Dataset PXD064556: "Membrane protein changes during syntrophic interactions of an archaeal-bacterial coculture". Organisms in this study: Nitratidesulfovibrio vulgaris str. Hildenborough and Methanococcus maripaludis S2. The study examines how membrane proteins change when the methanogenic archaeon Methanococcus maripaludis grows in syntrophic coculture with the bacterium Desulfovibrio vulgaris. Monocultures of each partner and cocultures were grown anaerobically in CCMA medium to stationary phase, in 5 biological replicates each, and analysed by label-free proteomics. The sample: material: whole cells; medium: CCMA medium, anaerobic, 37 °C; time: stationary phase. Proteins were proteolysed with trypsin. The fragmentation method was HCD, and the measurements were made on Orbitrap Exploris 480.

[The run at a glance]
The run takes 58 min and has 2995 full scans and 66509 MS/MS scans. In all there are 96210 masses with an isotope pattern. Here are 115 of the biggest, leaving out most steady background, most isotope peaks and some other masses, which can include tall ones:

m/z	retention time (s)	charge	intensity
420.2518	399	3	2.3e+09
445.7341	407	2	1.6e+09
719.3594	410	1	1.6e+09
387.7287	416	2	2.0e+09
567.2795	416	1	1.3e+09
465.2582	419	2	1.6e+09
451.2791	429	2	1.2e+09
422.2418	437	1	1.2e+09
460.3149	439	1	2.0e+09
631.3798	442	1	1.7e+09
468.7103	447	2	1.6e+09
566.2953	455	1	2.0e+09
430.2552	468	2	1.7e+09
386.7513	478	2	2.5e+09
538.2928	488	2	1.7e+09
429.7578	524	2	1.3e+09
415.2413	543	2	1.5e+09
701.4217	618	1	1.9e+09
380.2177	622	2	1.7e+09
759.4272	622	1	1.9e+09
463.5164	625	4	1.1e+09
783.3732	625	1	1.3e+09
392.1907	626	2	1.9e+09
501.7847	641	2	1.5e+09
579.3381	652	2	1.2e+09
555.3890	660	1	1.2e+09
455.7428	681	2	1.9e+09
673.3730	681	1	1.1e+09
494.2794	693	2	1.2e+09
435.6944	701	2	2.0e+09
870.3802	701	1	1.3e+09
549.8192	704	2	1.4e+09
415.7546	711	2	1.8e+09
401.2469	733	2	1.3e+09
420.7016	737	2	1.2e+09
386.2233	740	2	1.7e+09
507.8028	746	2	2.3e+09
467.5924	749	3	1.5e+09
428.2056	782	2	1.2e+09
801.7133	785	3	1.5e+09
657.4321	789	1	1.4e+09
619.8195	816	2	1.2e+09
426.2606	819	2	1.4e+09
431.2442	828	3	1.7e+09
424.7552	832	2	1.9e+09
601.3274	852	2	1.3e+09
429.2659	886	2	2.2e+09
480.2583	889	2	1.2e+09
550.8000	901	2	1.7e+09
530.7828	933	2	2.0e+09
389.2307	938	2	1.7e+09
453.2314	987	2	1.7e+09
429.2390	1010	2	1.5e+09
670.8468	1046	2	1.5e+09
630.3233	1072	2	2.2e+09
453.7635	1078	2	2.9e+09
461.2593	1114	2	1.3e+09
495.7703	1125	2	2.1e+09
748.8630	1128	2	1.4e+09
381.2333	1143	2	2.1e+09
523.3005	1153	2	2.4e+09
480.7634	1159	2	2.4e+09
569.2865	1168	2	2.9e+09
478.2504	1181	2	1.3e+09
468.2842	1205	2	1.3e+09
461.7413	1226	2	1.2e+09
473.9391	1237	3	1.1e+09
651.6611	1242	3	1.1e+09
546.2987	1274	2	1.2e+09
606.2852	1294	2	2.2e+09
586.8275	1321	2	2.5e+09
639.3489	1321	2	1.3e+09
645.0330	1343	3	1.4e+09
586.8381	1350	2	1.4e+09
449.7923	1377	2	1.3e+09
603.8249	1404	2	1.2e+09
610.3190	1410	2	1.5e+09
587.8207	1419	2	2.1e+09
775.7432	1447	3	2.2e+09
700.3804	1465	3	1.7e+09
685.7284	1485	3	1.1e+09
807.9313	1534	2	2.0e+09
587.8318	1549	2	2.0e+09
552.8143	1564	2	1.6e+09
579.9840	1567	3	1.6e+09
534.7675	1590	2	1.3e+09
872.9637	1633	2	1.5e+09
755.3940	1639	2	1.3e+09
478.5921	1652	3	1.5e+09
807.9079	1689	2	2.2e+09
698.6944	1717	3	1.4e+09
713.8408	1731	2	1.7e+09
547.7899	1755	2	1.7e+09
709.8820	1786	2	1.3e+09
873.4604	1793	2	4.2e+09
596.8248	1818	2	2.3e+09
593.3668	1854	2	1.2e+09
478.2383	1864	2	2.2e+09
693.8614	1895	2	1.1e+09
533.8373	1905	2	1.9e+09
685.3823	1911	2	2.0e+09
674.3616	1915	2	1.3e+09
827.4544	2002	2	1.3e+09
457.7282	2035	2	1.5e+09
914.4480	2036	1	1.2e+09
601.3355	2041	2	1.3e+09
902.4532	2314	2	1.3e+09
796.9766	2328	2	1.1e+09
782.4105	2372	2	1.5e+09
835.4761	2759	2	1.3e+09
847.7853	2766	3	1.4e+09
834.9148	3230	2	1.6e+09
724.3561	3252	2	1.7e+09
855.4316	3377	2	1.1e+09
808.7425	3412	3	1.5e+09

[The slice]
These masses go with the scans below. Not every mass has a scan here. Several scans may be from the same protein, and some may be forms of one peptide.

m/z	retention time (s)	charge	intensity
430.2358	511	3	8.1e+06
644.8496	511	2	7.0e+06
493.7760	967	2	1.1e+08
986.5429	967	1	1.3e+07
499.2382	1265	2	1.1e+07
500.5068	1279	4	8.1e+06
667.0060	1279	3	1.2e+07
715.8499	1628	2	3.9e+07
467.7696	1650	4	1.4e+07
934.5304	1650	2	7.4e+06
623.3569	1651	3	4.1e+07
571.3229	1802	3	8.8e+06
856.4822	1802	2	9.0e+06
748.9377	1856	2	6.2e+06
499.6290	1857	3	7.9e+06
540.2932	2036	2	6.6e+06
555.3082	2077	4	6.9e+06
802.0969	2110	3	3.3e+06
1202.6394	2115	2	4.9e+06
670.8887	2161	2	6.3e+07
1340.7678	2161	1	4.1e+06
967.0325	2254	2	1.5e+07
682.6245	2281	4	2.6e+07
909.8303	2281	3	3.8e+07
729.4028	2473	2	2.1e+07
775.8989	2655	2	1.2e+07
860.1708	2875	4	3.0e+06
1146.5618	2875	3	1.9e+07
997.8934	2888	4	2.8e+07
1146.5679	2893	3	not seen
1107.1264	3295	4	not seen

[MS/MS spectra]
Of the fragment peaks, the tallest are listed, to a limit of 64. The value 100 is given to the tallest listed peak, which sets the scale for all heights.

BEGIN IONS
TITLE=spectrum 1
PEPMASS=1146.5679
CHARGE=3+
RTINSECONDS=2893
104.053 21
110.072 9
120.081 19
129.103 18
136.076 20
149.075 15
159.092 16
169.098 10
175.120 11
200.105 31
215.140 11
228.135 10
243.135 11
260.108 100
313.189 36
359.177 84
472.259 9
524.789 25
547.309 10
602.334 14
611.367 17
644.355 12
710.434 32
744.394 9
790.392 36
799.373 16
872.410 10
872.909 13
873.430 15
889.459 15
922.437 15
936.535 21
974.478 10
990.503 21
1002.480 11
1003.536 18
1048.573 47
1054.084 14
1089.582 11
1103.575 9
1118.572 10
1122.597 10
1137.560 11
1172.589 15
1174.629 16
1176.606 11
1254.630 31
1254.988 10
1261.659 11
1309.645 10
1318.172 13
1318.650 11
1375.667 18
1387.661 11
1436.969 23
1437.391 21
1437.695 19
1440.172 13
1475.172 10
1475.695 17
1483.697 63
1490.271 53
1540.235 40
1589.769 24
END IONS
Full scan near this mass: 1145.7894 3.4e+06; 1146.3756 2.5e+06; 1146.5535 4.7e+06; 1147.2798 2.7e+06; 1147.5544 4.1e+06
Peak assignments: 104.053 = imm(M), 110.072 = imm(H), 136.076 = imm(Y), 175.120 = y1, 215.140 = int(LT), 228.135 = int(QV), 260.108 = b2, 359.177 = b3, 472.259 = b4, 602.334 = y6, 790.392 = y8, 889.459 = y9, 990.503 = y10, 1002.480 = y19 2+, 1103.575 = y11, 1172.589 = y22 2+, 1174.629 = y12, 1309.645 = y24-NH3 2+, 1375.667 = y25 2+, 1440.172 = y26 2+, 1475.172 = y27-NH3 2+, 1475.695 = y15, 1483.697 = y27 2+, 1540.235 = y28 2+, 1589.769 = y29 2+
Suggested sequence: MQVISEDQYLQVIDHYGEDALTVGMGAEAVR (fairly high)

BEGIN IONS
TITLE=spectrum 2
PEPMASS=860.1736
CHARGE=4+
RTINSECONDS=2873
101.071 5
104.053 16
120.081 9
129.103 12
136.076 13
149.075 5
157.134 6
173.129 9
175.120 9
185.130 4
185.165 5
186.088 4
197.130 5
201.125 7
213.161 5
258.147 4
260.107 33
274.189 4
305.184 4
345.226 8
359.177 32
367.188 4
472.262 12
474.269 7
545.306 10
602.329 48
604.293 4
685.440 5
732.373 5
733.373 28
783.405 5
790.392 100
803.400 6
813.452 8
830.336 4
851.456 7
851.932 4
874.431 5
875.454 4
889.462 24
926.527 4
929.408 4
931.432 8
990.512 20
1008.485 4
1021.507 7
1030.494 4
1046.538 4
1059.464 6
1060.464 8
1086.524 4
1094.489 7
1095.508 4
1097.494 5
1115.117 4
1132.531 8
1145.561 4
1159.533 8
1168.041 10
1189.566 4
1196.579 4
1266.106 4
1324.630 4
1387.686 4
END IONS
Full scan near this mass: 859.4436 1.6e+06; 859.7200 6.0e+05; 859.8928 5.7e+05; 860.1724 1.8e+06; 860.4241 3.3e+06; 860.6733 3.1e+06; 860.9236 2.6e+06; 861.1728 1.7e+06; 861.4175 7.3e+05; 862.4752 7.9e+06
The same neutral mass as scan 1, in a different charge state and at about the same time. Shared peaks include that scan's b2, b3, b4, y1, y6, y8, y9 and y10.
Peak assignments: 101.071 = imm(Q), 104.053 = imm(M), 136.076 = imm(Y), 157.134 = int(AL-CO), 173.129 = int(IS-CO), 175.120 = y1, 185.130 = int(AL), 185.165 = int(VI-CO), 201.125 = int(IS), 213.161 = int(VI), 258.147 = int(TVG), 260.107 = b2, 274.189 = y2, 345.226 = y3, 359.177 = b3, 367.188 = y7 2+, 472.262 = b4, 474.269 = y4, 545.306 = y5, 602.329 = y6, 733.373 = y7, 790.392 = y8, 889.462 = y9, 931.432 = b8, 990.512 = y10, 1094.489 = b9, 1159.533 = b20-NH3 2+, 1168.041 = b20 2+, 1189.566 = b10-H2O, 1266.106 = b22-H2O 2+, 1324.630 = b23 2+
Suggested sequence: MQVISEDQYLQVIDHYGEDALTVGMGAEAVR (high)

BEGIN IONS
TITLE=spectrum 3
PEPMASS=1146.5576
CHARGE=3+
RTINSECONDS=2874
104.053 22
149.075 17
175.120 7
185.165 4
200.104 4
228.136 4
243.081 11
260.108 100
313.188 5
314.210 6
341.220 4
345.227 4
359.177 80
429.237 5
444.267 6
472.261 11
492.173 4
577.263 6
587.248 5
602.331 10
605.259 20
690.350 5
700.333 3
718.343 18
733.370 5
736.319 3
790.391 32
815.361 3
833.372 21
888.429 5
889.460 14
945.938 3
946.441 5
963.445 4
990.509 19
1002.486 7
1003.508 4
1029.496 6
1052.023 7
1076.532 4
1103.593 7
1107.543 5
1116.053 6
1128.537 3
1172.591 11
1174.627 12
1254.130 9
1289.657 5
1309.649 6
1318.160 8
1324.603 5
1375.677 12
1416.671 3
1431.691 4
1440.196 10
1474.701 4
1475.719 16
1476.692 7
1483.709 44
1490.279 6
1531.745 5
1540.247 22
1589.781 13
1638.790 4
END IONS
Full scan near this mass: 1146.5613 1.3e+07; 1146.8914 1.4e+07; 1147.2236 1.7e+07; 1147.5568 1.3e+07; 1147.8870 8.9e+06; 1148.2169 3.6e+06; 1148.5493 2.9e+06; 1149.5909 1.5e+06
The same neutral mass as scan 2, at another charge and at about the same time. The peaks in common include scan 2's b4, y1, y3, y6, y7, y8, y9 and y10.
Peak assignments: 104.053 = imm(M), 175.120 = y1, 228.136 = int(QV), 243.081 = b2-NH3, 260.108 = b2, 314.210 = int(LTV), 341.220 = int(QVI), 345.227 = y3, 359.177 = b3, 429.237 = int(VISE), 444.267 = a4, 472.261 = b4, 602.331 = y6, 733.370 = y7, 790.391 = y8, 888.429 = y17 2+, 889.460 = y9, 945.938 = y18 2+, 946.441 = y18 2+ isotope, 990.509 = y10, 1002.486 = y19 2+, 1052.023 = y20 2+, 1103.593 = y11, 1107.543 = y21-NH3 2+, 1116.053 = y21 2+, 1172.591 = y22 2+, 1174.627 = y12, 1254.130 = y23 2+, 1289.657 = y13, 1309.649 = y24-NH3 2+, 1318.160 = y24 2+, 1375.677 = y25 2+, 1440.196 = y26 2+, 1474.701 = y27-H2O 2+, 1475.719 = y15, 1483.709 = y27 2+, 1531.745 = y28-NH3 2+, 1540.247 = y28 2+, 1589.781 = y29 2+, 1638.790 = y16
Suggested sequence: MQVISEDQYLQVIDHYGEDALTVGMGAEAVR (high)

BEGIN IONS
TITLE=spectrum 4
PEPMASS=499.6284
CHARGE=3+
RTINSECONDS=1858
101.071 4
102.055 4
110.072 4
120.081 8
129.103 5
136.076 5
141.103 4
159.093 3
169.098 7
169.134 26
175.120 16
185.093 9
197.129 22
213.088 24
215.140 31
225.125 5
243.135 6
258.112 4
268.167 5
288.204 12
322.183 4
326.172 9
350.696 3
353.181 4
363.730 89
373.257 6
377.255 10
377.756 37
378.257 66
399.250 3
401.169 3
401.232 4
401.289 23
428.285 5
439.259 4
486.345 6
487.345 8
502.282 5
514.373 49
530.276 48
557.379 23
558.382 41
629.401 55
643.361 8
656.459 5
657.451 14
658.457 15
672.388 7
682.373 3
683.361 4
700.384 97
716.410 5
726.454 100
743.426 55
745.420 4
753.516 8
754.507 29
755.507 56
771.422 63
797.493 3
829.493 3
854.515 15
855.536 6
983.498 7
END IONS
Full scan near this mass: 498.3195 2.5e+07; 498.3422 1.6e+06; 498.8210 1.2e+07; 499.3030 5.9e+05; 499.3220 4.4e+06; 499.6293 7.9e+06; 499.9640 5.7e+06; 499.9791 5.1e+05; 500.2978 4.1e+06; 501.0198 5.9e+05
Peak assignments: 102.055 = imm(E), 141.103 = int(AP-CO), 169.098 = int(AP), 175.120 = y1, 185.093 = int(PD-CO), 213.088 = int(PD), 215.140 = int(EL-CO), 225.125 = int(EL-H2O), 243.135 = int(EL), 288.204 = y2, 322.183 = b5 2+, 326.172 = int(PDI), 350.696 = b6 2+, 363.730 = y6 2+, 399.250 = y7 2+, 401.232 = b3, 401.289 = y3, 439.259 = int(PDII), 502.282 = a4, 514.373 = y4, 530.276 = b4, 629.401 = y5, 643.361 = b5, 672.388 = a6, 682.373 = b6-H2O, 683.361 = b6-NH3, 700.384 = b6, 726.454 = y6, 743.426 = a7, 771.422 = b7, 797.493 = y7, 854.515 = y8, 983.498 = b9
Suggested sequence: RLMELGAPDIIIR (high)

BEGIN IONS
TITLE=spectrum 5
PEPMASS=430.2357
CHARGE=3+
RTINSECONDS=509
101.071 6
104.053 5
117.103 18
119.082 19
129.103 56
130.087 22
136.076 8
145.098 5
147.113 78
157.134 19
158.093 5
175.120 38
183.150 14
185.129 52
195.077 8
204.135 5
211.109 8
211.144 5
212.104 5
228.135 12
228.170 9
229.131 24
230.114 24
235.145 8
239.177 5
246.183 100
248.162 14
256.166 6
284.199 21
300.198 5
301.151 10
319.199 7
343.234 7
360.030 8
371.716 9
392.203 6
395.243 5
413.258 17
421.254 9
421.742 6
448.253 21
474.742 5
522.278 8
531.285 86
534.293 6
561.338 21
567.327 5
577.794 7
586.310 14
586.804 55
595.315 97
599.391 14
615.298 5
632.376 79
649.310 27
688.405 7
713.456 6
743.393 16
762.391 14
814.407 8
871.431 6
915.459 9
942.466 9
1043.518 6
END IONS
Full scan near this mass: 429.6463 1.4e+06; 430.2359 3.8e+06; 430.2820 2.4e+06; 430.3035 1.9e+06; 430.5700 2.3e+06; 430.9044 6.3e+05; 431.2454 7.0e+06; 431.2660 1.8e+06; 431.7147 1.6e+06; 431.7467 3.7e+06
Peak assignments: 101.071 = imm(Q), 129.103 = y1-H2O, 130.087 = y1-NH3, 147.113 = y1, 211.109 = b2-NH3, 228.135 = b2, 248.162 = y2, 301.151 = int(QAT), 319.199 = y3, 474.742 = y8 2+, 522.278 = y9-H2O 2+, 531.285 = y9 2+, 534.293 = y5, 586.310 = y10-H2O 2+, 586.804 = y10-NH3 2+, 595.315 = y10 2+
Suggested sequence: VQLREESQATK (high)

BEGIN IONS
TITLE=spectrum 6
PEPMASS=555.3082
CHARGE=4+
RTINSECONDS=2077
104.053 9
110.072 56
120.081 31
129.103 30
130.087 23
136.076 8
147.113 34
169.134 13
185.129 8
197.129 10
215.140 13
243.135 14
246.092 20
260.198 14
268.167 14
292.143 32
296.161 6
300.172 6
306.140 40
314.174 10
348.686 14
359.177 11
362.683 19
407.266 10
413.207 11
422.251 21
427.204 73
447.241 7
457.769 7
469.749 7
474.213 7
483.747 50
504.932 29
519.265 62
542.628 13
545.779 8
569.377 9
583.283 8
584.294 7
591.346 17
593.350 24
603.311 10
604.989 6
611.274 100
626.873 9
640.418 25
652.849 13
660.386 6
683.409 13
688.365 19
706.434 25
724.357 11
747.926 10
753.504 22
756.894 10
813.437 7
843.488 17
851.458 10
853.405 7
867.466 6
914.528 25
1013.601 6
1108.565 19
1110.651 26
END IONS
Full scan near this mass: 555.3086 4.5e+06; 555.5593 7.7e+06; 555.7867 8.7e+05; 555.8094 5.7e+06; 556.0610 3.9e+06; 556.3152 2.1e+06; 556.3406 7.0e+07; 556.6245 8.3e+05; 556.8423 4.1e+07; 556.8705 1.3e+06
Peak assignments: 104.053 = imm(M), 110.072 = imm(H), 120.081 = imm(F), 129.103 = y1-H2O, 130.087 = y1-NH3, 147.113 = y1, 169.134 = int(PV-CO), 185.129 = int(LA), 197.129 = int(PV), 215.140 = int(IE-CO), 243.135 = int(IE), 260.198 = y2, 268.167 = int(APV), 296.161 = int(ELA-H2O), 300.172 = int(IW), 306.140 = b5 2+, 314.174 = int(ELA), 362.683 = b6 2+, 407.266 = y3, 422.251 = y6 2+, 427.204 = b7 2+, 447.241 = int(IWF), 457.769 = y7 2+, 474.213 = b4, 483.747 = b8 2+, 504.932 = b14 3+, 519.265 = b9 2+, 542.628 = b15 3+, 545.779 = b10-H2O 2+, 583.283 = a5, 591.346 = y10 2+, 593.350 = y4, 603.311 = b11 2+, 611.274 = b5, 626.873 = y11 2+, 652.849 = b12 2+, 683.409 = y12 2+, 688.365 = b13 2+, 706.434 = y5, 724.357 = b6, 747.926 = y13 2+, 756.894 = b14 2+, 813.437 = b15 2+, 843.488 = y6, 853.405 = b7, 914.528 = y7, 1013.601 = y8, 1108.565 = b10, 1110.651 = y9
Suggested sequence: ERMGHIELAAPVAHIWFLK (high)

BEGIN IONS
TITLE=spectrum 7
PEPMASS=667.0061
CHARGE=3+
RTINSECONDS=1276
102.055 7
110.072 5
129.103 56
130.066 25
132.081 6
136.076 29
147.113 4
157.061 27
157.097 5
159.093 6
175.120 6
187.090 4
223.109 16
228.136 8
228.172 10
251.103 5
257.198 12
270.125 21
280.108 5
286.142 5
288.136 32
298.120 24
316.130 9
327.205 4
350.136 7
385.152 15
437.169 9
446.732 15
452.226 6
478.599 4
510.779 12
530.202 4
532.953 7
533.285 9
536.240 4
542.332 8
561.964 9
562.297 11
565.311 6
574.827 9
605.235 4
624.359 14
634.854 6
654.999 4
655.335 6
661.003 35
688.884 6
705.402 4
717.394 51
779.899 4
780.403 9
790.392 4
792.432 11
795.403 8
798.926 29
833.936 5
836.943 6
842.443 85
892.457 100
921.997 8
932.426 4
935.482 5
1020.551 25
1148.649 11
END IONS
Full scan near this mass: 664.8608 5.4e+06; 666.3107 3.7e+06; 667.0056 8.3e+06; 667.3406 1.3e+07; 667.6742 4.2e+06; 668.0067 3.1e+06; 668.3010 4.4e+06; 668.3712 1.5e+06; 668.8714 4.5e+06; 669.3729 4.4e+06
Peak assignments: 102.055 = a1, 136.076 = imm(Y), 159.093 = imm(W), 175.120 = y1, 223.109 = int(SY-CO), 228.136 = int(IN), 228.172 = int(VK), 251.103 = int(SY), 257.198 = int(KK), 286.142 = int(GEV), 288.136 = a2, 298.120 = b2-H2O, 316.130 = b2, 350.136 = int(YGE), 385.152 = b3-H2O, 437.169 = int(SYGE), 446.732 = y7 2+, 452.226 = y3, 510.779 = y8 2+, 532.953 = y13 3+, 533.285 = y13 3+ isotope, 561.964 = y14 3+, 562.297 = y14 3+ isotope, 565.311 = y4, 574.827 = y9 2+, 605.235 = b5-H2O, 624.359 = y10 2+, 661.003 = p-H2O 3+, 688.884 = y11 2+, 717.394 = y12 2+, 795.403 = y6, 798.926 = y13 2+, 833.936 = y14-NH3 2+, 842.443 = y14 2+, 892.457 = y7, 935.482 = y15 2+, 1020.551 = y8, 1148.649 = y9
Suggested sequence: EWSYGEVKKPETINYR (high)

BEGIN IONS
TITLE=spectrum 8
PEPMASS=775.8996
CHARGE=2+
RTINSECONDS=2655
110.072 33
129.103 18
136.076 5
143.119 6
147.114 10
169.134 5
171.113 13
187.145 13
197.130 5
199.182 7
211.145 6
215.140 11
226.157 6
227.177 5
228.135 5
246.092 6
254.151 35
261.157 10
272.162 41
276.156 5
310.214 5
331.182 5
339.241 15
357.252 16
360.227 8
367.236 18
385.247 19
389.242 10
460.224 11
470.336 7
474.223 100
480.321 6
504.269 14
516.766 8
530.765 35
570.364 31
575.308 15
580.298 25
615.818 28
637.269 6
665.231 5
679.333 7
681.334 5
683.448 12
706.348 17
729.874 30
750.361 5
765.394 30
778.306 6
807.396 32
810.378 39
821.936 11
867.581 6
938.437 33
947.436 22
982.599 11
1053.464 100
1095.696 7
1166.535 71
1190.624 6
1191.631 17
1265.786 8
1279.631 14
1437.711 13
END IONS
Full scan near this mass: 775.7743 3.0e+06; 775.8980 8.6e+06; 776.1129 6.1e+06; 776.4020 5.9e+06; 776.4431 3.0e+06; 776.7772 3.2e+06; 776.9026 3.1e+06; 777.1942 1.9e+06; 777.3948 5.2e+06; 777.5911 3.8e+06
Peak assignments: 129.103 = y1-H2O, 143.119 = a2, 147.114 = y1, 171.113 = b2, 187.145 = int(TL-CO), 197.130 = int(TL-H2O), 199.182 = int(LL-CO), 215.140 = int(TL), 227.177 = int(LL), 254.151 = b3-H2O, 272.162 = b3, 276.156 = y2, 357.252 = a4, 367.236 = b4-H2O, 385.247 = b4, 389.242 = y3, 480.321 = b5-H2O, 504.269 = y4, 575.308 = y5, 706.348 = y6, 807.396 = y7, 938.437 = y8, 1053.464 = y9, 1279.631 = y11, 1437.711 = y13
Suggested sequence: IGTLLDMTMADLEK (high)

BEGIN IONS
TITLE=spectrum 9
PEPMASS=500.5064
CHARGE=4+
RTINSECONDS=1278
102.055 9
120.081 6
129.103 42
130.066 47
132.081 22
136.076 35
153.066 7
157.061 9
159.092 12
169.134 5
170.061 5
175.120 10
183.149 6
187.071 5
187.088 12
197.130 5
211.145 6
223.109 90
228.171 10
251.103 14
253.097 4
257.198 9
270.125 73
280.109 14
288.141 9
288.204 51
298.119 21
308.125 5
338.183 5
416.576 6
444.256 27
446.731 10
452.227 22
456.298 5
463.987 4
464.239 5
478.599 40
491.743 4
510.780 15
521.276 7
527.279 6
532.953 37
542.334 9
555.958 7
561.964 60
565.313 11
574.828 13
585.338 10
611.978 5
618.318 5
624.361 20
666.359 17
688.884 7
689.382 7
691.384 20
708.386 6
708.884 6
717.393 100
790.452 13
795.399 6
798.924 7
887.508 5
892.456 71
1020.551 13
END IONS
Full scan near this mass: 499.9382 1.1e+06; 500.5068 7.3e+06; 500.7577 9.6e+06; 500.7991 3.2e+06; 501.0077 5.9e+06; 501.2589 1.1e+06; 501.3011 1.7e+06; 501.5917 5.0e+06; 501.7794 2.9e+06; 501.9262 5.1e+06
The same neutral mass as scan 7, at another charge and at about the same time. The peaks in common include scan 7's y8 2+, y9 2+, y10 2+, y11 2+, y12 2+, y13 2+, y13 3+ and y14 3+.
Peak assignments: 102.055 = a1, 136.076 = imm(Y), 159.092 = imm(W), 175.120 = y1, 187.071 = int(GE), 223.109 = int(SY-CO), 228.171 = int(VK), 251.103 = int(SY), 257.198 = int(KK), 298.119 = b2-H2O, 308.125 = int(SYG), 338.183 = y2, 416.576 = y10 3+, 446.731 = y7 2+, 452.227 = y3, 478.599 = y12 3+, 510.780 = y8 2+, 532.953 = y13 3+, 561.964 = y14 3+, 565.313 = y4, 574.828 = y9 2+, 624.361 = y10 2+, 666.359 = y5, 688.884 = y11 2+, 689.382 = y11 2+ isotope, 708.386 = y12-H2O 2+, 708.884 = y12-NH3 2+, 717.393 = y12 2+, 795.399 = y6, 798.924 = y13 2+, 892.456 = y7, 1020.551 = y8
Suggested sequence: EWSYGEVKKPETINYR (high)
Probably co-isolated: LPVGIVGM[Oxidation]AK [z=2] - 211.145 = b2, 521.276 = y5, 691.384 = y7, 790.452 = y8, 887.508 = y9

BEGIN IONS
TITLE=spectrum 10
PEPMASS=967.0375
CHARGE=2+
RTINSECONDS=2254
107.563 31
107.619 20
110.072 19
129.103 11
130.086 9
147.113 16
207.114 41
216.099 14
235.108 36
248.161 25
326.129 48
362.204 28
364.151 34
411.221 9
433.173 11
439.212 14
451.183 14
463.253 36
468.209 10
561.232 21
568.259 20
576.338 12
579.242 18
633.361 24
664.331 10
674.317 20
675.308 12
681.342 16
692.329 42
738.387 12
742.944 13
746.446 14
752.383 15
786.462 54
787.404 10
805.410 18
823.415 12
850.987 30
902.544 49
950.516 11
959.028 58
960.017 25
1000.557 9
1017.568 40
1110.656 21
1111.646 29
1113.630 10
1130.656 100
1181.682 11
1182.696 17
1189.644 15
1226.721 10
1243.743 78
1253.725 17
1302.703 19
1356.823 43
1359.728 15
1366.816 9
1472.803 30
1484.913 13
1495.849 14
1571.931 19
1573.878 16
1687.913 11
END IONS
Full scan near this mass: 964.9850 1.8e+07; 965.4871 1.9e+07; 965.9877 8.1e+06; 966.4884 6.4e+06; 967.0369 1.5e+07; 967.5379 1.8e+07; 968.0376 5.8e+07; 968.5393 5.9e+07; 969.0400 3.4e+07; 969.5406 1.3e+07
Against scan 6, the neutral mass is about 285.14 Da lighter. Recurring here: that scan's y1 and y9. Shifted by that mass: that scan's b5 to 326.129 (b3 here), b6 to 439.212 (b4 here), b7 to 568.259 (b5 here), b10 to 823.415 (b8 here).
Peak assignments: 110.072 = imm(H), 129.103 = y1-H2O, 130.086 = y1-NH3, 147.113 = y1, 326.129 = b3, 411.221 = a4, 439.212 = b4, 568.259 = b5, 681.342 = b6, 752.383 = b7, 805.410 = b8-H2O, 823.415 = b8, 1110.656 = y9, 1181.682 = y10
Suggested sequence: MGHIELAAPVAHIWFLK (fairly high)

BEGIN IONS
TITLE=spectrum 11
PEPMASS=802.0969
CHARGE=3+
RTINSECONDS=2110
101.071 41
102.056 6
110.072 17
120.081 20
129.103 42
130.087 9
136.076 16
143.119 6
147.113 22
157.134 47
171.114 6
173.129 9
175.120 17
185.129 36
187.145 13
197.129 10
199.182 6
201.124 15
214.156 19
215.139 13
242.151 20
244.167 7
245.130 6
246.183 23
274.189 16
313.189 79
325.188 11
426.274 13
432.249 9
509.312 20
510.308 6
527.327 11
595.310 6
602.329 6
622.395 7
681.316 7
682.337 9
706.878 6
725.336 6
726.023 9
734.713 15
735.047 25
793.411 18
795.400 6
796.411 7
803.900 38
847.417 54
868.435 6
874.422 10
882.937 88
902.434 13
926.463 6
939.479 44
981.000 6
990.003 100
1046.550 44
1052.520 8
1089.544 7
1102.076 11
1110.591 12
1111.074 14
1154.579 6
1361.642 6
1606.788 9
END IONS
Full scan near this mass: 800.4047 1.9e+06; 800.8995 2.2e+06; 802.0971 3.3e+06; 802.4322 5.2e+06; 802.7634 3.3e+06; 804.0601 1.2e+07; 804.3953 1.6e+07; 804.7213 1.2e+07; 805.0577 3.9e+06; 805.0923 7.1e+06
Peak assignments: 101.071 = imm(Q), 102.056 = imm(E), 129.103 = y1-H2O, 130.087 = y1-NH3, 136.076 = imm(Y), 147.113 = y1, 157.134 = a2, 185.129 = b2, 187.145 = int(IT-CO), 197.129 = int(IT-H2O), 214.156 = int(IQ-CO), 215.139 = int(IT), 242.151 = int(IQ), 246.183 = y2, 313.189 = b3, 426.274 = b4, 432.249 = y4, 509.312 = b5-H2O, 527.327 = b5, 595.310 = y5, 622.395 = b6-H2O, 682.337 = y6, 795.400 = y13-NH3 2+, 796.411 = p-NH3 3+, 803.900 = y13 2+, 847.417 = y14 2+, 868.435 = y7, 874.422 = y15-NH3 2+, 882.937 = y15 2+, 939.479 = y16 2+, 981.000 = y17-H2O 2+, 990.003 = y17 2+, 1046.550 = y18 2+, 1102.076 = y19-NH3 2+, 1110.591 = y19 2+, 1606.788 = y13
Suggested sequence: AIQITIASPENIREWSYGEVK (high)

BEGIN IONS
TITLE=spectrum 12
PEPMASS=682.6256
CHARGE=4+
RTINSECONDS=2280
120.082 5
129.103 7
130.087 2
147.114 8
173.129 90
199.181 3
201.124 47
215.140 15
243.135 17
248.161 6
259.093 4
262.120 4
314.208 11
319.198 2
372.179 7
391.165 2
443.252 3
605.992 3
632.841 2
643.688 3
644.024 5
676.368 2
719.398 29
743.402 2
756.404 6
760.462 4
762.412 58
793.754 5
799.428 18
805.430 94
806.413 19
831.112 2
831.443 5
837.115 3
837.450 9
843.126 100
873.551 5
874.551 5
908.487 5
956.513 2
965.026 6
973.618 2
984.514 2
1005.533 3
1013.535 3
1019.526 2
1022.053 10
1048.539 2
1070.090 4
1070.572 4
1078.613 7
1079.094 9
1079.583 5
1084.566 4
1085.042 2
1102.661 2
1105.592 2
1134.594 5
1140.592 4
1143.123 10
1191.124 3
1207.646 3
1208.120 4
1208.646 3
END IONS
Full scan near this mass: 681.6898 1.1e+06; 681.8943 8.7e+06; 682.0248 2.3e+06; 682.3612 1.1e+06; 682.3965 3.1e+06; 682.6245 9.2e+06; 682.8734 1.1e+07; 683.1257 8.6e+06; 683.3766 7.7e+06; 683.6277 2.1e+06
Relative to scan 5, the neutral mass is about 1438.79 Da heavier. The peaks in common include that scan's y1, y2 and y3.
Peak assignments: 129.103 = y1-H2O, 130.087 = y1-NH3, 147.114 = y1, 173.129 = a2, 201.124 = b2, 215.140 = int(LE-CO), 243.135 = int(LE), 248.161 = y2, 259.093 = int(EE), 314.208 = b3, 319.198 = y3, 372.179 = int(LEE), 443.252 = b4, 605.992 = y15 3+, 643.688 = y16 3+, 644.024 = y16 3+ isotope, 719.398 = y18 3+, 762.412 = y19 3+, 799.428 = b7, 805.430 = y20 3+, 843.126 = y21 3+, 908.487 = y15 2+, 956.513 = y16-NH3 2+, 965.026 = y16 2+, 1013.535 = y17-NH3 2+, 1022.053 = y17 2+, 1070.090 = y18-NH3 2+, 1134.594 = y19-NH3 2+, 1143.123 = y19 2+, 1207.646 = y20 2+
Suggested sequence: SLLEELNLEELRVQLREESQATK (fairly high)

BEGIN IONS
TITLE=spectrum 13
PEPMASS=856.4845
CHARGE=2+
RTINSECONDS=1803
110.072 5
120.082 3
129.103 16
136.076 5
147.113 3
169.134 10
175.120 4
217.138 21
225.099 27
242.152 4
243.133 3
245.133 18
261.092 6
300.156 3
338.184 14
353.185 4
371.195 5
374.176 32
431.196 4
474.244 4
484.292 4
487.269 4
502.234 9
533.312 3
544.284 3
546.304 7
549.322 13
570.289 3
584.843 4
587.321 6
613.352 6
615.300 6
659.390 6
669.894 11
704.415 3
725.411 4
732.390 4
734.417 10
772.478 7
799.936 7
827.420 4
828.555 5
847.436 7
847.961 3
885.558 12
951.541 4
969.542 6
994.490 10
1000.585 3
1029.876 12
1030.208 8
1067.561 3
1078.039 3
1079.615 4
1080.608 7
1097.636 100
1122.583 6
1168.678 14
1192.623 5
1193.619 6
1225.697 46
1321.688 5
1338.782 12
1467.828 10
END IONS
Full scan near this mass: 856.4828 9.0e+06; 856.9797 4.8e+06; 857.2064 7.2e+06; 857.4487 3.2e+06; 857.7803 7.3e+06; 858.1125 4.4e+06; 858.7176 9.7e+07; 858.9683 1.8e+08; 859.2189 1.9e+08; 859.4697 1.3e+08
Peak assignments: 129.103 = y1-H2O, 147.113 = y1, 217.138 = a2, 242.152 = int(LGA), 243.133 = int(EL), 245.133 = b2, 261.092 = int(ME), 300.156 = int(ELG), 371.195 = int(ELGA), 374.176 = b3, 431.196 = int(MELG), 544.284 = b5, 546.304 = y4, 549.322 = y9 2+, 584.843 = y10 2+, 613.352 = y11 2+, 659.390 = y5, 669.894 = y12 2+, 725.411 = y13-H2O 2+, 734.417 = y13 2+, 772.478 = y6, 799.936 = y14 2+, 847.961 = p-NH3 2+, 885.558 = y7, 1000.585 = y8, 1080.608 = y9-NH3, 1097.636 = y9, 1168.678 = y10, 1225.697 = y11, 1338.782 = y12, 1467.828 = y13
Suggested sequence: LMELGAPDIIIRNEK (high)

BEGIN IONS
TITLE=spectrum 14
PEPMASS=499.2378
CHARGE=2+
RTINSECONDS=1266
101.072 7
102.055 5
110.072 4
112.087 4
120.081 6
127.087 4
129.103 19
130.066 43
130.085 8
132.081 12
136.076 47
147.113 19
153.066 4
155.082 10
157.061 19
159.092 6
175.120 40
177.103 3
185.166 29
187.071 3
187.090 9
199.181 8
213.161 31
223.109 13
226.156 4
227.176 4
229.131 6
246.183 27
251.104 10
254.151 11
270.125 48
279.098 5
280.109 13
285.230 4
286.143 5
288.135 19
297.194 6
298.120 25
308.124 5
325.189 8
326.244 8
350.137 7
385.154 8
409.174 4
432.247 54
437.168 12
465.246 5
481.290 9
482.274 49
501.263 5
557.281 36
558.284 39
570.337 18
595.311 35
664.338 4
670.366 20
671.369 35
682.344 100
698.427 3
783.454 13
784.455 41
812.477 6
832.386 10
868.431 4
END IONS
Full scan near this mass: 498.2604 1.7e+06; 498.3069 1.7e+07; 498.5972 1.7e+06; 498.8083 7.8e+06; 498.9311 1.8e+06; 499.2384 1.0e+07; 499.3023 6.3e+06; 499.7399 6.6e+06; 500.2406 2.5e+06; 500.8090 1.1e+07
Compared with scan 11, the neutral mass is about 1406.81 Da lighter. The peaks in common include that scan's y1, y2, y4, y5, y6 and y7.
Peak assignments: 102.055 = a1, 129.103 = y1-H2O, 130.085 = y1-NH3, 136.076 = imm(Y), 147.113 = y1, 159.092 = imm(W), 246.183 = y2, 286.143 = int(GEV), 288.135 = a2, 298.120 = b2-H2O, 308.124 = int(SYG), 350.137 = int(YGE), 385.154 = b3-H2O, 432.247 = y4, 437.168 = int(SYGE), 595.311 = y5, 664.338 = y6-H2O, 682.344 = y6, 868.431 = y7
Suggested sequence: EWSYGEVK (high)
Probably co-isolated: VIILGGGPNR [z=2] - 175.120 = y1, 213.161 = b2, 326.244 = b3, 557.281 = y6, 670.366 = y7, 783.454 = y8

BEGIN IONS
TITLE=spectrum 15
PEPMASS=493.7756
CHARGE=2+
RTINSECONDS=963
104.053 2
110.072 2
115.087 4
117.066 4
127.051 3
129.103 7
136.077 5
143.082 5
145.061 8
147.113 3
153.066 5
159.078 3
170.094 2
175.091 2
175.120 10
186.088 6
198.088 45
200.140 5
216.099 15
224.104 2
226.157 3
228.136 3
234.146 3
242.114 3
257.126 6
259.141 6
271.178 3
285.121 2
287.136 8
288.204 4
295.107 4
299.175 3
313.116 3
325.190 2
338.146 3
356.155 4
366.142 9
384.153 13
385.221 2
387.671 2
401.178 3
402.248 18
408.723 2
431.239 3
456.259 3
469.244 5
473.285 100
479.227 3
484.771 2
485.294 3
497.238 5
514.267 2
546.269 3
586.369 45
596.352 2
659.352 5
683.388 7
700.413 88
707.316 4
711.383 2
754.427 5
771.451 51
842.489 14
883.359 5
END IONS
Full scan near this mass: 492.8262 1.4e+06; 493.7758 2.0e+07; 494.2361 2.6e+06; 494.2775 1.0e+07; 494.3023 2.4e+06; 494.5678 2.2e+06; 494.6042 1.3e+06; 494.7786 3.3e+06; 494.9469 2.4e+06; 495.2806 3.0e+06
Peak assignments: 115.087 = int(AA-CO), 117.066 = a2, 127.051 = b2-H2O, 143.082 = int(AA), 145.061 = b2, 159.078 = int(SA), 175.120 = y1, 186.088 = int(AN), 198.088 = b3-H2O, 200.140 = int(NI-CO), 216.099 = b3, 228.136 = int(NI), 257.126 = int(AAN), 259.141 = a4, 271.178 = y2-NH3, 287.136 = b4, 288.204 = y2, 299.175 = int(ANI), 384.153 = b5-NH3, 385.221 = y3-NH3, 401.178 = b5, 402.248 = y3, 456.259 = y4-NH3, 473.285 = y4, 484.771 = p-H2O 2+, 497.238 = b6-NH3, 514.267 = b6, 586.369 = y5, 683.388 = y6-NH3, 700.413 = y6, 754.427 = y7-NH3, 771.451 = y7, 842.489 = y8
Suggested sequence: GSAANIANIR (high)

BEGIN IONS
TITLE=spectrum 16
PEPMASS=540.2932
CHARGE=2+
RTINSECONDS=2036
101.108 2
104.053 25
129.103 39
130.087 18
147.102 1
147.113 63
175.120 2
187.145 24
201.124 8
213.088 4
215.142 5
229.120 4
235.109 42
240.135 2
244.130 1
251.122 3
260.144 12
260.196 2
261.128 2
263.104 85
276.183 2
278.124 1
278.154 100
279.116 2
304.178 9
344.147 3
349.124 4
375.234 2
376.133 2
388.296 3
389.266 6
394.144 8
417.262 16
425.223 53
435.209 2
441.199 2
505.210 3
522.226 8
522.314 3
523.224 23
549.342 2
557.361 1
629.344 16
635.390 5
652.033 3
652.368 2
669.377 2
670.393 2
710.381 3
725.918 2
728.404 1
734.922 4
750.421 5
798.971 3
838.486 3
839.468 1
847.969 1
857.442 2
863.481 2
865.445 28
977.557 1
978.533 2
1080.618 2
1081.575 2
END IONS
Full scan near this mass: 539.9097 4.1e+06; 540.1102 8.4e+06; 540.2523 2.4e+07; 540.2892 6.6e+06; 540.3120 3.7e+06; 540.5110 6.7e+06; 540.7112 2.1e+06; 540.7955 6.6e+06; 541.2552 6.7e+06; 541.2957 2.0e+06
Peak assignments: 175.120 = y1, 187.145 = a2, 215.142 = b2, 375.234 = y3, 522.314 = y4, 635.390 = y5, 750.421 = y6, 865.445 = y7, 978.533 = y8
Suggested sequence: TLDDLFTVR (fairly high)

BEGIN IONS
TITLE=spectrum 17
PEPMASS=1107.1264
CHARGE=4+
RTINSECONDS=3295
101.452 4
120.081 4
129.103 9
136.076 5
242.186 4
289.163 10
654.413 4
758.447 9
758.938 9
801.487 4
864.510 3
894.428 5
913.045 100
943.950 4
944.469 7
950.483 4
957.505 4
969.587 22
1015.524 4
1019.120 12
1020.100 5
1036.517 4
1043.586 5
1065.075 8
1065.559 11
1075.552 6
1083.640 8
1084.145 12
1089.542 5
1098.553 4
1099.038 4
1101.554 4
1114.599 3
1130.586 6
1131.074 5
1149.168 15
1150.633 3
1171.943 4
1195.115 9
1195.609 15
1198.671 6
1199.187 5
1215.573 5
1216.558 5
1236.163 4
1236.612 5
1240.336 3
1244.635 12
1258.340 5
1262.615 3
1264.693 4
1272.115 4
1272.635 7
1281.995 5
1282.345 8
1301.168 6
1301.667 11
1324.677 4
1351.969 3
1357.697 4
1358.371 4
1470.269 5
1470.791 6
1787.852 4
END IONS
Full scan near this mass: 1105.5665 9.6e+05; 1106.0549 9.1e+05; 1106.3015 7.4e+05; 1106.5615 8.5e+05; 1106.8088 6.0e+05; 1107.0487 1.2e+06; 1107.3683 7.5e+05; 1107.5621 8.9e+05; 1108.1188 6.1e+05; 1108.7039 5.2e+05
Peak assignments: 120.081 = imm(F), 242.186 = b2, 289.163 = y3, 654.413 = b6, 758.447 = y14 2+, 801.487 = b7, 864.510 = y16 2+, 913.045 = y17 2+, 969.587 = y18 2+, 1015.524 = b17 2+, 1019.120 = y19 2+, 1065.075 = b18 2+, 1083.640 = y20 2+, 1084.145 = y20 2+ isotope, 1130.586 = b19 2+, 1149.168 = y21 2+, 1195.115 = b20 2+, 1195.609 = b20 2+ isotope, 1198.671 = y22 2+, 1244.635 = b21 2+, 1301.168 = b22 2+, 1301.667 = b22 2+ isotope, 1324.677 = y35 3+, 1357.697 = y36 3+, 1470.269 = y26 2+
Suggested sequence: LKIVEAFLESNNKPEWMVMEVIPVIPPELRPLVPLDGGR (fairly high)

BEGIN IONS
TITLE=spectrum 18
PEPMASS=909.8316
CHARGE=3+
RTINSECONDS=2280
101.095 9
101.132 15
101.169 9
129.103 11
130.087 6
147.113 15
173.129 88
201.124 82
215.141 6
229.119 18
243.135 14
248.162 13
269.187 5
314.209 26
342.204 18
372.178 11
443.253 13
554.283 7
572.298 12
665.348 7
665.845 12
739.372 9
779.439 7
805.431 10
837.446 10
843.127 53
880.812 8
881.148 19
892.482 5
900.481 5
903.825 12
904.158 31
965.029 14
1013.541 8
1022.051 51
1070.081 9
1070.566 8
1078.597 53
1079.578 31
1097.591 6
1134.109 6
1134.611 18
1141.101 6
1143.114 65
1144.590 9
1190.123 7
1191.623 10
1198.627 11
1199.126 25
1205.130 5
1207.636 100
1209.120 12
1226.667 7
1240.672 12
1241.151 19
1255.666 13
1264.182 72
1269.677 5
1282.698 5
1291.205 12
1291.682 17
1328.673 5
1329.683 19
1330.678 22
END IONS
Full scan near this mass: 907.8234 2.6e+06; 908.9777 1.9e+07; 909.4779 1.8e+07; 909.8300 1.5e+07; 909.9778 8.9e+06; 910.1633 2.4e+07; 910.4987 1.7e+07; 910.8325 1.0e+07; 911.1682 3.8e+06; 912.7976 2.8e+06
The same neutral mass as scan 12, in a different charge state and at about the same time. Shared peaks include that scan's y1, y2, y16 2+, y17 2+, y19 2+, y20 2+, y20 3+ and y21 3+.
Peak assignments: 129.103 = y1-H2O, 130.087 = y1-NH3, 147.113 = y1, 173.129 = a2, 201.124 = b2, 215.141 = int(LE-CO), 243.135 = int(LE), 248.162 = y2, 314.209 = b3, 372.178 = int(LEE), 443.253 = b4, 554.283 = b5-H2O, 572.298 = b5, 779.439 = y13 2+, 805.431 = y20 3+, 843.127 = y21 3+, 880.812 = y22 3+, 881.148 = y22 3+ isotope, 903.825 = p-H2O 3+, 904.158 = p-NH3 3+, 965.029 = y16 2+, 1013.541 = y17-NH3 2+, 1022.051 = y17 2+, 1070.081 = y18-NH3 2+, 1078.597 = y18 2+, 1097.591 = b18 2+, 1134.109 = y19-H2O 2+, 1134.611 = y19-NH3 2+, 1141.101 = b19 2+, 1143.114 = y19 2+, 1198.627 = y20-H2O 2+, 1199.126 = y20-NH3 2+, 1205.130 = b20 2+, 1207.636 = y20 2+, 1240.672 = b21 2+, 1255.666 = y21-NH3 2+, 1264.182 = y21 2+
Suggested sequence: SLLEELNLEELRVQLREESQATK (high)

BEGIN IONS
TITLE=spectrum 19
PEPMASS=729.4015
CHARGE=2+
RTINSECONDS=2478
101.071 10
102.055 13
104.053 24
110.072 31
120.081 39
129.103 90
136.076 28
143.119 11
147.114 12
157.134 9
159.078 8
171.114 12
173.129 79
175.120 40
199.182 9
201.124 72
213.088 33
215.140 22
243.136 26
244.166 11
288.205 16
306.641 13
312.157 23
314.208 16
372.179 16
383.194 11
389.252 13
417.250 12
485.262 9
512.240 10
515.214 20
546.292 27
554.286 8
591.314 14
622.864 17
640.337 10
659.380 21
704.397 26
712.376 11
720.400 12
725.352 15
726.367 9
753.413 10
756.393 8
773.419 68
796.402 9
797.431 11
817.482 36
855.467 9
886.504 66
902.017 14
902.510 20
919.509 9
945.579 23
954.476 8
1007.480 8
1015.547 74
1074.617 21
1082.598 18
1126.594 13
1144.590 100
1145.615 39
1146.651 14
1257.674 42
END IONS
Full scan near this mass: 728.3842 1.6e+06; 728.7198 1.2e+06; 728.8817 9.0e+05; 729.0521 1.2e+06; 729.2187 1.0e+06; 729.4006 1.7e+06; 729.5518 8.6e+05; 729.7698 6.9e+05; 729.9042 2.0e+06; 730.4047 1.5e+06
Peak assignments: 102.055 = imm(E), 173.129 = a2, 175.120 = y1, 201.124 = b2, 215.140 = int(LE-CO), 243.136 = int(LE), 288.205 = y2, 314.208 = b3, 372.179 = int(LEE), 417.250 = y3, 485.262 = int(LLEE), 546.292 = y4, 554.286 = b5-H2O, 659.380 = y5, 720.400 = p-H2O 2+, 756.393 = y6-NH3, 773.419 = y6, 886.504 = y7, 1015.547 = y8, 1144.590 = y9, 1257.674 = y10
Suggested sequence: SLLEELNLEELR (high)

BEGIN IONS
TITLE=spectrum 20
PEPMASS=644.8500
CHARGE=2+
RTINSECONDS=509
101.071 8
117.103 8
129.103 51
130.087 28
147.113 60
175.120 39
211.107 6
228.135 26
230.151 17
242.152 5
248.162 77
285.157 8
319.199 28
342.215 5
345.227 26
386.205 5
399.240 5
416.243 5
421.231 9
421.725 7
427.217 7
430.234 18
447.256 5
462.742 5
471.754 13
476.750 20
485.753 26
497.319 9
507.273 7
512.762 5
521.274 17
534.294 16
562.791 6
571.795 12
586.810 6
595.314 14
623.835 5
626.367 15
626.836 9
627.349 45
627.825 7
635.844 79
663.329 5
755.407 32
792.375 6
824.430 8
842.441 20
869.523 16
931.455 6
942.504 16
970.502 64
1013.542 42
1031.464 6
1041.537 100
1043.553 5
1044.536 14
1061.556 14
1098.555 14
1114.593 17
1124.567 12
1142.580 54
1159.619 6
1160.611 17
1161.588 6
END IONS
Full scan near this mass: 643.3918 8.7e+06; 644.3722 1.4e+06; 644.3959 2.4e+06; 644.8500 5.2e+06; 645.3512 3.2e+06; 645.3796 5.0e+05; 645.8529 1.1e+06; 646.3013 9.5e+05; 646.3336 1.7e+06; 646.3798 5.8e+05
The same neutral mass as scan 5, at another charge and at about the same time. The peaks in common include that scan's b2, y1, y2, y3, y5 and y10 2+.
Peak assignments: 101.071 = imm(Q), 129.103 = y1-H2O, 130.087 = y1-NH3, 147.113 = y1, 211.107 = b2-NH3, 228.135 = b2, 230.151 = y2-H2O, 242.152 = int(QL), 248.162 = y2, 319.199 = y3, 399.240 = int(LRE), 421.725 = b7 2+, 430.234 = y4-NH3, 447.256 = y4, 476.750 = b8-H2O 2+, 485.753 = b8 2+, 497.319 = b4, 512.762 = b9-NH3 2+, 521.274 = b9 2+, 534.294 = y5, 562.791 = b10-H2O 2+, 571.795 = b10 2+, 586.810 = y10-NH3 2+, 595.314 = y10 2+, 626.367 = b5, 635.844 = p-H2O 2+, 663.329 = y6, 755.407 = b6, 792.375 = y7, 824.430 = b7-H2O, 842.441 = b7, 931.455 = y8-NH3, 942.504 = a8, 970.502 = b8, 1013.542 = a9, 1041.537 = b9, 1043.553 = y9-H2O, 1044.536 = y9-NH3, 1061.556 = y9, 1114.593 = a10, 1124.567 = b10-H2O, 1142.580 = b10
Suggested sequence: VQLREESQATK (high)

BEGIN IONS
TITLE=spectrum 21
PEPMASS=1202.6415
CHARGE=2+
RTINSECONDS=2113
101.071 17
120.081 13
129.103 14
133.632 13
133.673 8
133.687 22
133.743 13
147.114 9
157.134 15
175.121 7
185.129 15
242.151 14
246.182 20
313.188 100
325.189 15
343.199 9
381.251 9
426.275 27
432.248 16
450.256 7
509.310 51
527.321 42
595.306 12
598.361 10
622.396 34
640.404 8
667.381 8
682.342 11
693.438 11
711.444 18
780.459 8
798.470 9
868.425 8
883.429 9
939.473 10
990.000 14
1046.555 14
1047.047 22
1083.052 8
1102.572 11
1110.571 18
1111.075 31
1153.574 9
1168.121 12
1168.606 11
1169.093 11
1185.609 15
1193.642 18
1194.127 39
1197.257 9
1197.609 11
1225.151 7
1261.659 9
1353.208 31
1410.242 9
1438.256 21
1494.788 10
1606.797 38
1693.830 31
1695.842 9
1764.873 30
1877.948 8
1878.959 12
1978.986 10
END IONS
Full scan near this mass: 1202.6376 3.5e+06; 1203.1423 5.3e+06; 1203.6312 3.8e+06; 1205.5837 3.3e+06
Same neutral mass as scan 11, in a different charge state and at about the same time. Recurring here: that scan's y5, y6, y7, y13, y16 2+, y17 2+, y18 2+ and y19 2+.
Peak assignments: 101.071 = imm(Q), 129.103 = y1-H2O, 147.114 = y1, 157.134 = a2, 185.129 = b2, 242.151 = int(IQ), 246.182 = y2, 313.188 = b3, 325.189 = int(QIT-H2O), 343.199 = int(QIT), 426.275 = b4, 432.248 = y4, 509.310 = b5-H2O, 527.321 = b5, 595.306 = y5, 622.396 = b6-H2O, 640.404 = b6, 682.342 = y6, 693.438 = b7-H2O, 711.444 = b7, 780.459 = b8-H2O, 798.470 = b8, 868.425 = y7, 939.473 = y16 2+, 990.000 = y17 2+, 1046.555 = y18 2+, 1110.571 = y19 2+, 1111.075 = y19 2+ isotope, 1153.574 = y9, 1193.642 = p-H2O 2+, 1194.127 = p-NH3 2+, 1606.797 = y13, 1693.830 = y14, 1764.873 = y15, 1877.948 = y16, 1878.959 = y16 isotope, 1978.986 = y17
Suggested sequence: AIQITIASPENIREWSYGEVK (high)

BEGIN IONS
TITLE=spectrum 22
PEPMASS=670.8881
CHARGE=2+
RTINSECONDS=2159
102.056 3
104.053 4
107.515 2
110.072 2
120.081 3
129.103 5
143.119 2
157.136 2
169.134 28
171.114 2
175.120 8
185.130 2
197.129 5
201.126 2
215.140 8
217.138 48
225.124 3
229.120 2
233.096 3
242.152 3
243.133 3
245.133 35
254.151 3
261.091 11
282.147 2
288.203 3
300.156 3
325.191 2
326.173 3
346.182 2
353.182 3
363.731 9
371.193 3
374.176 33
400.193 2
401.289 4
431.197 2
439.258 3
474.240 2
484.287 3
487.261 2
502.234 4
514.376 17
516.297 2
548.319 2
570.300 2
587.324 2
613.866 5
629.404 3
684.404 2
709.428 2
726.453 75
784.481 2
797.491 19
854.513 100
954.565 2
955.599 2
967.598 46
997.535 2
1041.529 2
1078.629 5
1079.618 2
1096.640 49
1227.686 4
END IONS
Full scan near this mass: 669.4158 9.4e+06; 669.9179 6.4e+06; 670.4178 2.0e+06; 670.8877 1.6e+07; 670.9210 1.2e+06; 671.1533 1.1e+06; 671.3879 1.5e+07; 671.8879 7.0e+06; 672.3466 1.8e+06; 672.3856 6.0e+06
Compared with scan 4, the neutral mass is about 156.10 Da lighter. Recurring here: scan 4's y2, y3, y4, y5, y6, y6 2+, y7 and y8. Moved by the same mass: that scan's b3 to 245.133 (b2 here), b4 to 374.176 (b3 here), b5 to 487.261 (b4 here).
Peak assignments: 102.056 = imm(E), 104.053 = imm(M), 143.119 = int(LG-CO), 171.114 = int(LG), 175.120 = y1, 201.126 = int(DI-CO), 215.140 = int(EL-CO), 217.138 = a2, 225.124 = int(EL-H2O), 229.120 = int(DI), 233.096 = int(ME-CO), 242.152 = int(LGA), 243.133 = int(EL), 245.133 = b2, 261.091 = int(ME), 282.147 = int(ELG-H2O), 288.203 = y2, 300.156 = int(ELG), 326.173 = int(PDI), 346.182 = a3, 363.731 = y6 2+, 371.193 = int(ELGA), 374.176 = b3, 401.289 = y3, 431.197 = int(MELG), 439.258 = int(PDII), 487.261 = b4, 514.376 = y4, 629.404 = y5, 709.428 = y6-NH3, 726.453 = y6, 797.491 = y7, 854.513 = y8, 967.598 = y9, 1078.629 = y10-H2O, 1079.618 = y10-NH3, 1096.640 = y10, 1227.686 = y11
Suggested sequence: LMELGAPDIIIR (high)

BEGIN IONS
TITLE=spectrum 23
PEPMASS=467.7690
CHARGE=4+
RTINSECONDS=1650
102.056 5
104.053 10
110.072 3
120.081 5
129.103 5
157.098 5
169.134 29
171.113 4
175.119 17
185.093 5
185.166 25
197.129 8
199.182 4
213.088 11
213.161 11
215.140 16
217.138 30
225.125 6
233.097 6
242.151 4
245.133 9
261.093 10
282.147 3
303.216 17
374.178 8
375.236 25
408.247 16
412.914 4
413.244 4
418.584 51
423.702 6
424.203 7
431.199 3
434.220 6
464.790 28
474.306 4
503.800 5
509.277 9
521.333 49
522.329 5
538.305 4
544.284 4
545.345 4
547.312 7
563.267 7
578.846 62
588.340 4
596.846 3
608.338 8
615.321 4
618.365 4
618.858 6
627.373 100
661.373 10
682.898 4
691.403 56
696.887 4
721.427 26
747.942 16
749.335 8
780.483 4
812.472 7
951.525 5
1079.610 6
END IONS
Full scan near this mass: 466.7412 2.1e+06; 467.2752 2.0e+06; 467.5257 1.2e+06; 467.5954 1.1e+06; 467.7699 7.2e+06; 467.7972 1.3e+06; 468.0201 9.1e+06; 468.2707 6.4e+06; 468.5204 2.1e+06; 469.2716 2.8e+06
Against scan 13, this peptide measures about 156.09 Da heavier. Shared peaks include scan 13's b2, b3 and b5. Moved by the same mass, divided by the ion's charge: scan 13's y9 2+ to 627.373 (y10 2+ here), y11 2+ to 691.403 (y12 2+ here), y12 2+ to 747.942 (y13 2+ here), y13 2+ to 812.472 (y14 2+ here).
Peak assignments: 102.056 = imm(E), 104.053 = imm(M), 171.113 = int(LG), 175.119 = y1, 185.093 = int(PD-CO), 213.088 = int(PD), 217.138 = a2, 233.097 = int(ME-CO), 242.151 = int(LGA), 245.133 = b2, 261.093 = int(ME), 303.216 = y2, 374.178 = b3, 408.247 = y6 2+, 418.584 = y10 3+, 431.199 = int(MELG), 464.790 = y7 2+, 521.333 = y8 2+, 544.284 = b5, 578.846 = y9 2+, 615.321 = b6, 618.365 = y10-H2O 2+, 618.858 = y10-NH3 2+, 627.373 = y10 2+, 691.403 = y12 2+, 747.942 = y13 2+, 812.472 = y14 2+
Suggested sequence: LMELGAPDIIIRNEKR (high)

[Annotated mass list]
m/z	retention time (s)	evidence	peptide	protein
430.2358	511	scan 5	VQLREESQATK	rpoC
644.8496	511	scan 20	VQLREESQATK	rpoC
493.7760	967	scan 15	GSAANIANIR	rpoC
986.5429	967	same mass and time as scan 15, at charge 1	GSAANIANIR	rpoC
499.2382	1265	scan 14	EWSYGEVK	rpoC
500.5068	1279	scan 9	EWSYGEVKKPETINYR	rpoC
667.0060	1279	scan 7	EWSYGEVKKPETINYR	rpoC
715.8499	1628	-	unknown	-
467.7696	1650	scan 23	LMELGAPDIIIRNEKR	rpoC
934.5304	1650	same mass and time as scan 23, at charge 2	LMELGAPDIIIRNEKR	rpoC
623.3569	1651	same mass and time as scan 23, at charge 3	LMELGAPDIIIRNEKR	rpoC
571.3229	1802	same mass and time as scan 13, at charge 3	LMELGAPDIIIRNEK	rpoC
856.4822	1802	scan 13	LMELGAPDIIIRNEK	rpoC
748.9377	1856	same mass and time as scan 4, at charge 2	RLMELGAPDIIIR	rpoC
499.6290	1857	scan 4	RLMELGAPDIIIR	rpoC
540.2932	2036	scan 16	TLDDLFTVR	rpoC
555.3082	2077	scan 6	ERMGHIELAAPVAHIWFLK	rpoC
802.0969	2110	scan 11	AIQITIASPENIREWSYGEVK	rpoC
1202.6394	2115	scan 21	AIQITIASPENIREWSYGEVK	rpoC
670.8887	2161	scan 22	LMELGAPDIIIR	rpoC
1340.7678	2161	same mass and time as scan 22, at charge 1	LMELGAPDIIIR	rpoC
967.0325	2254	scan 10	MGHIELAAPVAHIWFLK	rpoC
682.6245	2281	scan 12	SLLEELNLEELRVQLREESQATK	rpoC
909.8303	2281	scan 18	SLLEELNLEELRVQLREESQATK	rpoC
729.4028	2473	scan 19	SLLEELNLEELR	rpoC
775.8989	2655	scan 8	IGTLLDMTMADLEK	rpoC
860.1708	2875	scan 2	MQVISEDQYLQVIDHYGEDALTVGMGAEAVR	rpoC
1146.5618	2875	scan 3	MQVISEDQYLQVIDHYGEDALTVGMGAEAVR	rpoC
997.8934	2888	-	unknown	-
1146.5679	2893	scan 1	MQVISEDQYLQVIDHYGEDALTVGMGAEAVR	rpoC
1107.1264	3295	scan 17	LKIVEAFLESNNKPEWMVMEVIPVIPPELRPLVPLDGGR	rpoC

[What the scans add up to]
- Scans 1, 2, 3, 4, 5, 6, 7, 8, 9, 10, 11, 12, 13, 14, 15, 16, 17, 18, 19, 20, 21, 22 and 23: 17 peptides of DNA-directed RNA polymerase subunit beta' (rpoC, Q727C6, Nitratidesulfovibrio vulgaris). These scans cover residues 2-20, 24-52, 105-123, 129-142, 162-215, 227-265 and 287-303 of its 1385 residues.